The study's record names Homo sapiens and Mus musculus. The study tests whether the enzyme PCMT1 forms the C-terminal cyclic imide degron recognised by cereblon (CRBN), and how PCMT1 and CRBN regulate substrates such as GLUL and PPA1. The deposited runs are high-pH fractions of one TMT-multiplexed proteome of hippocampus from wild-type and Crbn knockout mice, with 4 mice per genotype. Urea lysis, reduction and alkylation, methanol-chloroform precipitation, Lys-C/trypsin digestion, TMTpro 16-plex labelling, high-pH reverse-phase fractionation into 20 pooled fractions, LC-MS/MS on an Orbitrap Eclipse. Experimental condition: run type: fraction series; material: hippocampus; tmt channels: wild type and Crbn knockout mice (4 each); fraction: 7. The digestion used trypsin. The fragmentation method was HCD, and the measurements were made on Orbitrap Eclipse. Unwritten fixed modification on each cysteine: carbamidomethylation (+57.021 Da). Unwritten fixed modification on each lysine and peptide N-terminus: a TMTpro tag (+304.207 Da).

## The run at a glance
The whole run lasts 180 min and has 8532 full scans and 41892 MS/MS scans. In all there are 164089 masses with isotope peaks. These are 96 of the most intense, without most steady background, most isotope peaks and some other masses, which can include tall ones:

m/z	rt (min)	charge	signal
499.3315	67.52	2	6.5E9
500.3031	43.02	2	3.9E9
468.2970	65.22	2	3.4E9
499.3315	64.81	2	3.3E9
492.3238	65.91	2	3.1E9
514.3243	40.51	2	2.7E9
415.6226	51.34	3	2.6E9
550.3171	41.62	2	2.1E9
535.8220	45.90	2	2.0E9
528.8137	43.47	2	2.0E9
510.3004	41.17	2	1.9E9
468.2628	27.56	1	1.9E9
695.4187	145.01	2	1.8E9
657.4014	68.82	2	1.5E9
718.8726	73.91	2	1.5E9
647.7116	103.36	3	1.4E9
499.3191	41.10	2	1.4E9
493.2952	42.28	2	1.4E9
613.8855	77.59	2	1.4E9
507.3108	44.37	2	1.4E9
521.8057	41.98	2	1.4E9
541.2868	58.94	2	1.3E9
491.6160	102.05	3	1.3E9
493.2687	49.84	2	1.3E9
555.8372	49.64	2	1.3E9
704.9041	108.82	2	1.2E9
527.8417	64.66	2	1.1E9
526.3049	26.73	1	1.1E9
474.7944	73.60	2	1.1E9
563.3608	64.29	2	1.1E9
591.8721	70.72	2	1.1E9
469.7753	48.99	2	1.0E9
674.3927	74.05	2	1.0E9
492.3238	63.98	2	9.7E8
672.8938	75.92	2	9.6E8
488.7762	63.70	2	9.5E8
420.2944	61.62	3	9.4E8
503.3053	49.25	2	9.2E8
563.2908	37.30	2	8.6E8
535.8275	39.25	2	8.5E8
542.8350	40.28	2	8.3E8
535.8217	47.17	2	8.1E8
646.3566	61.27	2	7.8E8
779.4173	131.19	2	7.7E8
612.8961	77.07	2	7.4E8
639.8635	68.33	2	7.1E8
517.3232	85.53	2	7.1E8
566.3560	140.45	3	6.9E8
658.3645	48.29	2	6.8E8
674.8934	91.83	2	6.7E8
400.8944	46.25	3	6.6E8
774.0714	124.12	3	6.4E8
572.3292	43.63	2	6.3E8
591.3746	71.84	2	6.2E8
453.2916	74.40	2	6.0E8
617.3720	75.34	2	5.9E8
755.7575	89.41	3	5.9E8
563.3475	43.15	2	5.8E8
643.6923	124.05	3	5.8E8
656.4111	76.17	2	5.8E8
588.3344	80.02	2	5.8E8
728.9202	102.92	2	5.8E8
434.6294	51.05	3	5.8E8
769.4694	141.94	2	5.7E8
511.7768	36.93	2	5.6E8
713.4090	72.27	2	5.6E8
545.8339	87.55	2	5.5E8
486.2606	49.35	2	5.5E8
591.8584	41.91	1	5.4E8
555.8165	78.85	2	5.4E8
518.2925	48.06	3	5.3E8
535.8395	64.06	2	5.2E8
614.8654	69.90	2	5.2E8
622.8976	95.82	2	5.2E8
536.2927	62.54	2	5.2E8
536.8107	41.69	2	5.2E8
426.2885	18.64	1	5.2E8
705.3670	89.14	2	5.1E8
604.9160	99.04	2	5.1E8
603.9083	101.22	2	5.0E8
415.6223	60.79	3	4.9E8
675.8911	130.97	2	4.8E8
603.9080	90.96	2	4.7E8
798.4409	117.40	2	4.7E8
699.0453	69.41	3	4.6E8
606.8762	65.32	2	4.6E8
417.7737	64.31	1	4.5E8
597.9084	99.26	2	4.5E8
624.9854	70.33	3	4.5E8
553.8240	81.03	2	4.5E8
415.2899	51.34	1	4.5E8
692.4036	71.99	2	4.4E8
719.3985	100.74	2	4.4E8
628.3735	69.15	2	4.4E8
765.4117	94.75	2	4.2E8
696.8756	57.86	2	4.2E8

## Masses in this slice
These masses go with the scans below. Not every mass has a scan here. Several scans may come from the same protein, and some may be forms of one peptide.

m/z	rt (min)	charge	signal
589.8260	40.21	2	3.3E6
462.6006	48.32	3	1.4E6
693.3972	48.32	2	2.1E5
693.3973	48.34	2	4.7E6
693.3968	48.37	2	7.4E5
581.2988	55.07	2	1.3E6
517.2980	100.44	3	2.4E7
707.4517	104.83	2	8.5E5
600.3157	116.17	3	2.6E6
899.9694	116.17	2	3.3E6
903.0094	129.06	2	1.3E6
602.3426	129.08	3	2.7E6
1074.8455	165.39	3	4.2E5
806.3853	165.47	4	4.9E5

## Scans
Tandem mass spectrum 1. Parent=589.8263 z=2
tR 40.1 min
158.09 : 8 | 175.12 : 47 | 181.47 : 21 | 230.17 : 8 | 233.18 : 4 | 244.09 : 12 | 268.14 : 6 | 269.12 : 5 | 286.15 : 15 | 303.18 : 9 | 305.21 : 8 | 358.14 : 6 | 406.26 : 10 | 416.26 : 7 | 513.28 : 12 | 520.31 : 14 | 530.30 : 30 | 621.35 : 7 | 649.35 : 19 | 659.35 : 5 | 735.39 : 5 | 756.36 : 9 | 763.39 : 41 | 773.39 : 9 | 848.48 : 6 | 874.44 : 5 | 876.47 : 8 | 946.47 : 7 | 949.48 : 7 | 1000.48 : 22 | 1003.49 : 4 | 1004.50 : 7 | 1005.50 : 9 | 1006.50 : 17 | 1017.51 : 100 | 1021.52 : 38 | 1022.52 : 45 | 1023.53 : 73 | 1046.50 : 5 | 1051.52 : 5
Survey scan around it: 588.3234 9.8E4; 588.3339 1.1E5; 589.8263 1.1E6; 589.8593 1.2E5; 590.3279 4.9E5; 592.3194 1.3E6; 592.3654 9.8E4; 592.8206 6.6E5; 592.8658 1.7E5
Proposed peptide: TNENIQR
Posterior probability: 95%
Ions assigned:
158.09 : 8 y1-NH3 | 175.12 : 47 y1 | 181.47 : 21 unknown | 230.17 : 8 unknown | 233.18 : 4 unknown | 244.09 : 12 unknown | 268.14 : 6 unknown | 269.12 : 5 unknown | 286.15 : 15 y2-NH3 | 303.18 : 9 y2 | 305.21 : 8 cleaved tag | 358.14 : 6 NEN internal | 406.26 : 10 b1 | 416.26 : 7 y3 | 513.28 : 12 y4-NH3 | 520.31 : 14 b2 | 530.30 : 30 y4 | 621.35 : 7 a3 | 649.35 : 19 b3 | 659.35 : 5 y5 | 735.39 : 5 a4 | 756.36 : 9 y6-NH3 | 763.39 : 41 b4 | 773.39 : 9 y6 | 848.48 : 6 a5 | 874.44 : 5 unknown | 876.47 : 8 b5 | 946.47 : 7 unknown | 949.48 : 7 unknown | 1000.48 : 22 unknown | 1003.49 : 4 unknown | 1004.50 : 7 unknown | 1005.50 : 9 unknown | 1006.50 : 17 unknown | 1017.51 : 100 unknown | 1021.52 : 38 unknown | 1022.52 : 45 unknown | 1023.53 : 73 unknown | 1046.50 : 5 unknown | 1051.52 : 5 unknown

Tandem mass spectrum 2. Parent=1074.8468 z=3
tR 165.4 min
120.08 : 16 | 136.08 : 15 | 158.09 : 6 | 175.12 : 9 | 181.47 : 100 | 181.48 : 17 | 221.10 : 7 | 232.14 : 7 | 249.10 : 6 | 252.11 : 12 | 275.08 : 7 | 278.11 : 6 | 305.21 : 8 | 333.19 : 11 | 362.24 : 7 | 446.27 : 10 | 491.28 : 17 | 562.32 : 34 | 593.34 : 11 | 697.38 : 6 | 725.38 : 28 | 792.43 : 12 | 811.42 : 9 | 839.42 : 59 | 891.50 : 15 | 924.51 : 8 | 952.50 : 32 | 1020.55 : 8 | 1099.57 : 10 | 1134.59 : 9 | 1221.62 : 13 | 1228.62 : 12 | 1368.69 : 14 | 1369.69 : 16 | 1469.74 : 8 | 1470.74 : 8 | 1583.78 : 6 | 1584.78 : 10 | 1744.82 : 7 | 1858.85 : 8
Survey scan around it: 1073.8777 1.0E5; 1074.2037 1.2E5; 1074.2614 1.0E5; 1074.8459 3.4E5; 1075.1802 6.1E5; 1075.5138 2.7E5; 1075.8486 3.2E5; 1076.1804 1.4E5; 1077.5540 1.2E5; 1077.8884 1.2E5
Proposed peptide: GEAYNLFEHNCNTFSNEVAQFLTGR
Posterior probability: 99%
Ions assigned:
120.08 : 16 Imm-F | 136.08 : 15 Imm-Y | 158.09 : 6 y1-NH3 | 175.12 : 9 y1 | 181.47 : 100 unknown | 181.48 : 17 unknown | 221.10 : 7 unknown | 232.14 : 7 y2 | 249.10 : 6 unknown | 252.11 : 12 HN internal | 275.08 : 7 NC internal | 278.11 : 6 YN internal | 305.21 : 8 cleaved tag | 333.19 : 11 y3 | 362.24 : 7 b1 | 446.27 : 10 y4 | 491.28 : 17 b2 | 562.32 : 34 b3 | 593.34 : 11 y5 | 697.38 : 6 a4 | 725.38 : 28 b4 | 792.43 : 12 y7 | 811.42 : 9 a5 | 839.42 : 59 b5 | 891.50 : 15 y8 | 924.51 : 8 a6 | 952.50 : 32 b6 | 1020.55 : 8 y9 | 1099.57 : 10 b7 | 1134.59 : 9 y10 | 1221.62 : 13 y11 | 1228.62 : 12 b8 | 1368.69 : 14 y12 | 1369.69 : 16 y12 iso1 | 1469.74 : 8 y13 | 1470.74 : 8 y13 iso1 | 1583.78 : 6 y14 | 1584.78 : 10 y14 iso1 | 1744.82 : 7 unknown | 1858.85 : 8 unknown

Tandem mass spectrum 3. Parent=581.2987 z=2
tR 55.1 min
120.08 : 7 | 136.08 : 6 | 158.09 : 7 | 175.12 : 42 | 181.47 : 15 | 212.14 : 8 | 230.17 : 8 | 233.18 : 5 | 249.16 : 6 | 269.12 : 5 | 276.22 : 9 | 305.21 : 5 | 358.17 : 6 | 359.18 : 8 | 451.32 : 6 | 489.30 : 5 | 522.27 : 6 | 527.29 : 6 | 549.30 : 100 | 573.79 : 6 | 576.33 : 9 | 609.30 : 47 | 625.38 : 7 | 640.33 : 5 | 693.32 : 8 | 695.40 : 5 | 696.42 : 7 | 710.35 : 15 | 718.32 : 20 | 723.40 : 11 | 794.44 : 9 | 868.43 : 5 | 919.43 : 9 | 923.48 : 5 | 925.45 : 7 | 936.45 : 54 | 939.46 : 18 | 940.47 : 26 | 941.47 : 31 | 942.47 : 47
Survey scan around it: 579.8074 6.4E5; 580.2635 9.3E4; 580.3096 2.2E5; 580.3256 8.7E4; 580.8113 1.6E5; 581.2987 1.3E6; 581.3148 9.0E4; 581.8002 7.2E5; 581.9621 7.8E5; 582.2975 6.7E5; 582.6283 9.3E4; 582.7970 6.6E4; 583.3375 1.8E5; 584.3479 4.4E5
Proposed peptide: M(ox)TSFAER
Posterior probability: 99%
Ions assigned:
120.08 : 7 Imm-F | 136.08 : 6 unknown | 158.09 : 7 y1-NH3 | 175.12 : 42 y1 | 181.47 : 15 unknown | 212.14 : 8 unknown | 230.17 : 8 unknown | 233.18 : 5 unknown | 249.16 : 6 unknown | 269.12 : 5 unknown | 276.22 : 9 unknown | 305.21 : 5 cleaved tag | 358.17 : 6 y3-NH3 | 359.18 : 8 unknown | 451.32 : 6 unknown | 489.30 : 5 b2-CH4SO | 522.27 : 6 y4 | 527.29 : 6 unknown | 549.30 : 100 p-CH4SO^2+ | 573.79 : 6 unknown | 576.33 : 9 b3-CH4SO | 609.30 : 47 y5 | 625.38 : 7 unknown | 640.33 : 5 b3 | 693.32 : 8 y6-NH3 | 695.40 : 5 unknown | 696.42 : 7 unknown | 710.35 : 15 y6 | 718.32 : 20 unknown | 723.40 : 11 b4-CH4SO | 794.44 : 9 b5-CH4SO | 868.43 : 5 unknown | 919.43 : 9 unknown | 923.48 : 5 b6-CH4SO | 925.45 : 7 unknown | 936.45 : 54 unknown | 939.46 : 18 unknown | 940.47 : 26 unknown | 941.47 : 31 unknown | 942.47 : 47 unknown

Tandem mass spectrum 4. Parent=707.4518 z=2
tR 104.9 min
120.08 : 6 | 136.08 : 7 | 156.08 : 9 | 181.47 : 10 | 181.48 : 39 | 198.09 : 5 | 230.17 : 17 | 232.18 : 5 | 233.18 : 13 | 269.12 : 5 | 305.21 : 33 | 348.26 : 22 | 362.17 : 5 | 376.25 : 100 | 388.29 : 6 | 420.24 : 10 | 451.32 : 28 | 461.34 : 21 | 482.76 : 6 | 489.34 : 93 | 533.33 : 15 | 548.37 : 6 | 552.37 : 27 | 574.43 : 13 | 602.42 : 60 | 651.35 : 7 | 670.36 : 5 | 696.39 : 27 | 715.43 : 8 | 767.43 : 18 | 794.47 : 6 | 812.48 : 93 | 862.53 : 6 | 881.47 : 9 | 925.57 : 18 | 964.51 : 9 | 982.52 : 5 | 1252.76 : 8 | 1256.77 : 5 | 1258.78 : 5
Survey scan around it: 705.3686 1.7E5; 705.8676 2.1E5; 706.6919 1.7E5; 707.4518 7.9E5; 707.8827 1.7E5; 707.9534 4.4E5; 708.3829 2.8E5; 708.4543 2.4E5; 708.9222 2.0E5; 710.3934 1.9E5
Proposed peptide: AILPYTK
Posterior probability: 99%
Ions assigned:
120.08 : 6 unknown | 136.08 : 7 Imm-Y | 156.08 : 9 unknown | 181.47 : 10 unknown | 181.48 : 39 unknown | 198.09 : 5 unknown | 230.17 : 17 unknown | 232.18 : 5 unknown | 233.18 : 13 unknown | 269.12 : 5 unknown | 305.21 : 33 cleaved tag | 348.26 : 22 a1 | 362.17 : 5 PYT internal | 376.25 : 100 b1 | 388.29 : 6 unknown | 420.24 : 10 unknown | 451.32 : 28 y1 | 461.34 : 21 a2 | 482.76 : 6 unknown | 489.34 : 93 b2 | 533.33 : 15 unknown | 548.37 : 6 unknown | 552.37 : 27 y2 | 574.43 : 13 a3 | 602.42 : 60 b3 | 651.35 : 7 unknown | 670.36 : 5 unknown | 696.39 : 27 unknown | 715.43 : 8 y3 | 767.43 : 18 unknown | 794.47 : 6 y4-H2O | 812.48 : 93 y4 | 862.53 : 6 b5 | 881.47 : 9 unknown | 925.57 : 18 y5 | 964.51 : 9 unknown | 982.52 : 5 unknown | 1252.76 : 8 unknown | 1256.77 : 5 unknown | 1258.78 : 5 unknown

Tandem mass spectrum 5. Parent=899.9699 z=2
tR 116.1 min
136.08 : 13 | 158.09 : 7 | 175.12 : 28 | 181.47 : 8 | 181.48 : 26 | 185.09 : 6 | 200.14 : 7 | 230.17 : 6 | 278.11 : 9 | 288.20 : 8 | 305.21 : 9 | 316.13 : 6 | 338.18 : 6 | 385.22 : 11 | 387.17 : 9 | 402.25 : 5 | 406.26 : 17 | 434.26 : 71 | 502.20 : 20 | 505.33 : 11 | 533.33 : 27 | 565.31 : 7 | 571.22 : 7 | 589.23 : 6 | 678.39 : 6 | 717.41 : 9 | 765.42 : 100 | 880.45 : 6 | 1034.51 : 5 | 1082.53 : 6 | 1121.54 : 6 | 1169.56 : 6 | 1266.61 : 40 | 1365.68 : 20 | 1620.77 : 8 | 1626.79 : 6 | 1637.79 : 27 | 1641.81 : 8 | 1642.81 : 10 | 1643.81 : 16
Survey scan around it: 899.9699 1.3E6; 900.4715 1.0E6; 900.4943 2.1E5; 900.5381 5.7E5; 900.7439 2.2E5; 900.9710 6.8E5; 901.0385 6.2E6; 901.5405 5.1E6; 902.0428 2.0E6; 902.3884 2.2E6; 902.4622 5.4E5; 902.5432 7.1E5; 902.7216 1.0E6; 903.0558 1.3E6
Proposed peptide: EVPSMADSLYNIR
Posterior probability: 99%
Ions assigned:
136.08 : 13 Imm-Y | 158.09 : 7 y1-NH3 | 175.12 : 28 y1 | 181.47 : 8 unknown | 181.48 : 26 unknown | 185.09 : 6 PS internal | 200.14 : 7 unknown | 230.17 : 6 unknown | 278.11 : 9 YN internal | 288.20 : 8 y2 | 305.21 : 9 cleaved tag | 316.13 : 6 PSM internal | 338.18 : 6 unknown | 385.22 : 11 y3-NH3 | 387.17 : 9 PSMA internal | 402.25 : 5 y3 | 406.26 : 17 a1 | 434.26 : 71 b1 | 502.20 : 20 PSMAD internal | 505.33 : 11 a2 | 533.33 : 27 b2 | 565.31 : 7 y4 | 571.22 : 7 unknown | 589.23 : 6 PSMADS internal | 678.39 : 6 y5 | 717.41 : 9 b4 | 765.42 : 100 y6 | 880.45 : 6 y7 | 1034.51 : 5 b7 | 1082.53 : 6 y9 | 1121.54 : 6 b8 | 1169.56 : 6 y10 | 1266.61 : 40 y11 | 1365.68 : 20 y12 | 1620.77 : 8 unknown | 1626.79 : 6 unknown | 1637.79 : 27 unknown | 1641.81 : 8 unknown | 1642.81 : 10 unknown | 1643.81 : 16 unknown

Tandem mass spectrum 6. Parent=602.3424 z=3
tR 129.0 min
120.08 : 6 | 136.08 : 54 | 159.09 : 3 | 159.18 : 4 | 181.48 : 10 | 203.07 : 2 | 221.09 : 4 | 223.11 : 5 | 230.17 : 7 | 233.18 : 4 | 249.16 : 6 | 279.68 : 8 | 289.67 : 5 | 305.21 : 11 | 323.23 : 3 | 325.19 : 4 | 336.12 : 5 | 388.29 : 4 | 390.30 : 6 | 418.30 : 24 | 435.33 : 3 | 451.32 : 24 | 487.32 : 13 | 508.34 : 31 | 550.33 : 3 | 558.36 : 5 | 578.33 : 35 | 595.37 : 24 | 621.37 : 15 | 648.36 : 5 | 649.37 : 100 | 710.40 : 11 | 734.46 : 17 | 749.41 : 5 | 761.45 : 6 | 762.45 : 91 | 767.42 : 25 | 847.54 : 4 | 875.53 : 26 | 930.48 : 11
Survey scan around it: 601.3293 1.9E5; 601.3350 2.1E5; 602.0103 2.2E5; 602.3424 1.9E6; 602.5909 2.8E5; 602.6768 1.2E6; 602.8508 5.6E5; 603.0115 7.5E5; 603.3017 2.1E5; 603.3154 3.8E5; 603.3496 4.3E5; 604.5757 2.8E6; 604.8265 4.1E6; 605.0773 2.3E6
Proposed peptide: LCALLYGDSGK
Posterior probability: 99%
Ions assigned:
120.08 : 6 unknown | 136.08 : 54 Imm-Y | 159.09 : 3 unknown | 159.18 : 4 unknown | 181.48 : 10 unknown | 203.07 : 2 DS internal | 221.09 : 4 YG internal | 223.11 : 5 unknown | 230.17 : 7 unknown | 233.18 : 4 unknown | 249.16 : 6 unknown | 279.68 : 8 unknown | 289.67 : 5 unknown | 305.21 : 11 cleaved tag | 323.23 : 3 unknown | 325.19 : 4 unknown | 336.12 : 5 YGD internal | 388.29 : 4 unknown | 390.30 : 6 a1 | 418.30 : 24 b1 | 435.33 : 3 unknown | 451.32 : 24 y1 | 487.32 : 13 unknown | 508.34 : 31 y2 | 550.33 : 3 a2 | 558.36 : 5 unknown | 578.33 : 35 b2 | 595.37 : 24 y3 | 621.37 : 15 a3 | 648.36 : 5 unknown | 649.37 : 100 b3 | 710.40 : 11 y4 | 734.46 : 17 a4 | 749.41 : 5 y5-H2O | 761.45 : 6 unknown | 762.45 : 91 b4 | 767.42 : 25 y5 | 847.54 : 4 a5 | 875.53 : 26 b5 | 930.48 : 11 y6

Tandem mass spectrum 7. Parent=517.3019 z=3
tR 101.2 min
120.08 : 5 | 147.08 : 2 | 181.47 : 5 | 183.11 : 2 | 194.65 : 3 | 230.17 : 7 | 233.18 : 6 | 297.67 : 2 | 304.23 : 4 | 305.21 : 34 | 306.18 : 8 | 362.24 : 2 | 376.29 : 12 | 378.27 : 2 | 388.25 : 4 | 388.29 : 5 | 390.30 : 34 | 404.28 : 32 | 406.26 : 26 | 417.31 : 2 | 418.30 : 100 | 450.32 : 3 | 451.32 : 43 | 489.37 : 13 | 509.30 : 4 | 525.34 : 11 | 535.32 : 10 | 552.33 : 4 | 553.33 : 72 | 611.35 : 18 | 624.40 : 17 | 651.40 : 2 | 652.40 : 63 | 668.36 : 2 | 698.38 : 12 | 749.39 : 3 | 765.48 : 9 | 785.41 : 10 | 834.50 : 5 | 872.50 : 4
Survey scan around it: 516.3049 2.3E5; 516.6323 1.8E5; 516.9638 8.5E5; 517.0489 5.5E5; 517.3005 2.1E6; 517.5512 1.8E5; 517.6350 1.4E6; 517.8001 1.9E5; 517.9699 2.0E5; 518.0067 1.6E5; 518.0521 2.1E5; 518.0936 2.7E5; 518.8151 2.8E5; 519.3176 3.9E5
Proposed peptide: TFVLSSCK
Posterior probability: 99%
Ions assigned:
120.08 : 5 Imm-F | 147.08 : 2 unknown | 181.47 : 5 unknown | 183.11 : 2 unknown | 194.65 : 3 unknown | 230.17 : 7 unknown | 233.18 : 6 unknown | 297.67 : 2 y2-NH3^2+ | 304.23 : 4 unknown | 305.21 : 34 cleaved tag | 306.18 : 8 y2^2+ | 362.24 : 2 unknown | 376.29 : 12 unknown | 378.27 : 2 a1 | 388.25 : 4 unknown | 388.29 : 5 unknown | 390.30 : 34 unknown | 404.28 : 32 unknown | 406.26 : 26 b1 | 417.31 : 2 unknown | 418.30 : 100 unknown | 450.32 : 3 unknown | 451.32 : 43 y1 | 489.37 : 13 unknown | 509.30 : 4 unknown | 525.34 : 11 a2 | 535.32 : 10 b2-H2O | 552.33 : 4 unknown | 553.33 : 72 b2 | 611.35 : 18 y2 | 624.40 : 17 a3 | 651.40 : 2 unknown | 652.40 : 63 b3 | 668.36 : 2 unknown | 698.38 : 12 y3 | 749.39 : 3 unknown | 765.48 : 9 b4 | 785.41 : 10 y4 | 834.50 : 5 b5-H2O | 872.50 : 4 unknown

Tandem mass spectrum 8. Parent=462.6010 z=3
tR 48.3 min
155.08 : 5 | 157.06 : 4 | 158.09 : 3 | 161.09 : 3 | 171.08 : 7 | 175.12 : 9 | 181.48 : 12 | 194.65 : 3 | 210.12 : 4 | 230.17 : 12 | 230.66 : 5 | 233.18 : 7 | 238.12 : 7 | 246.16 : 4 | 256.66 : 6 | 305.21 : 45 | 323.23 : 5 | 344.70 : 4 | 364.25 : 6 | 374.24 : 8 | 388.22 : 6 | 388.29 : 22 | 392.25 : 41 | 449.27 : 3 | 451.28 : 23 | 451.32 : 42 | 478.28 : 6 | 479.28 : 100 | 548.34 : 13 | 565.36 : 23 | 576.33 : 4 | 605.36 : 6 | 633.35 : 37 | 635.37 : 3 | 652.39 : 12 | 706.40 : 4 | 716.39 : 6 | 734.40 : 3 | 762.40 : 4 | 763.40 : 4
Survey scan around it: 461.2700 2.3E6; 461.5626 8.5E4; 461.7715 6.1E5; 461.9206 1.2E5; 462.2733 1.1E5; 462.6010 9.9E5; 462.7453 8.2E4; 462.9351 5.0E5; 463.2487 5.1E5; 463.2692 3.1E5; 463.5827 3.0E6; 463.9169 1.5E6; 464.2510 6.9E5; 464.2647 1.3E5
Proposed peptide: SSPGTSNK
Posterior probability: 99%
Ions assigned:
155.08 : 5 PG internal | 157.06 : 4 unknown | 158.09 : 3 unknown | 161.09 : 3 unknown | 171.08 : 7 unknown | 175.12 : 9 unknown | 181.48 : 12 unknown | 194.65 : 3 unknown | 210.12 : 4 unknown | 230.17 : 12 unknown | 230.66 : 5 unknown | 233.18 : 7 unknown | 238.12 : 7 unknown | 246.16 : 4 unknown | 256.66 : 6 unknown | 305.21 : 45 cleaved tag | 323.23 : 5 unknown | 344.70 : 4 unknown | 364.25 : 6 a1 | 374.24 : 8 unknown | 388.22 : 6 unknown | 388.29 : 22 unknown | 392.25 : 41 b1 | 449.27 : 3 unknown | 451.28 : 23 a2 | 451.32 : 42 y1 | 478.28 : 6 unknown | 479.28 : 100 b2 | 548.34 : 13 a3 | 565.36 : 23 y2 | 576.33 : 4 b3 | 605.36 : 6 a4 | 633.35 : 37 b4 | 635.37 : 3 y3-NH3 | 652.39 : 12 y3 | 706.40 : 4 a5 | 716.39 : 6 b5-H2O | 734.40 : 3 b5 | 762.40 : 4 unknown | 763.40 : 4 unknown

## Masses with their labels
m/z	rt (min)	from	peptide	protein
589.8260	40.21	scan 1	TNENIQR	RASA1
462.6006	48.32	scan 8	SSPGTSNK	RASA1
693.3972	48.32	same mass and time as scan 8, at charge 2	SSPGTSNK	RASA1
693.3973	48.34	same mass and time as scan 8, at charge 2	SSPGTSNK	RASA1
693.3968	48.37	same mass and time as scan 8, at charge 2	SSPGTSNK	RASA1
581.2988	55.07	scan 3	M(ox)TSFAER	Camsap1 (or a close relative)
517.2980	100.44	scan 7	TFVLSSCK	Camsap1
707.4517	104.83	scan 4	AILPYTK	RASA1
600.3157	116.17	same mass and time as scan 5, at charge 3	EVPSMADSLYNIR	Camsap1
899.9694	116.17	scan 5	EVPSMADSLYNIR	Camsap1
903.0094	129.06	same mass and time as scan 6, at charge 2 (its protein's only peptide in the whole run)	LCALLYGDSGK	Gad2 (rests on one peptide)
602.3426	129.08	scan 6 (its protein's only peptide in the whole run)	LCALLYGDSGK	Gad2 (rests on one peptide)
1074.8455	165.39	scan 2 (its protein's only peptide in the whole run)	GEAYNLFEHNCNTFSNEVAQFLTGR	Desi1 (rests on one peptide)
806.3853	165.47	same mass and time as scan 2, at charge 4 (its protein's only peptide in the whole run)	GEAYNLFEHNCNTFSNEVAQFLTGR	Desi1 (rests on one peptide)

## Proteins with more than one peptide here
- Scans 1, 4 and 8: 3 peptides of Ras GTPase-activating protein 1 (RASA1, P20936, Homo sapiens). These scans cover residues 286-292, 392-398 and 581-588 of its 1047 residues.
- Scans 3, 5 and 7: 3 peptides of Calmodulin-regulated spectrin-associated protein 1 (Camsap1, A2AHC3). These scans cover residues 274-286, 810-816 and 1160-1167 of its 1581 residues. 1 of the peptides could also come from a close relative.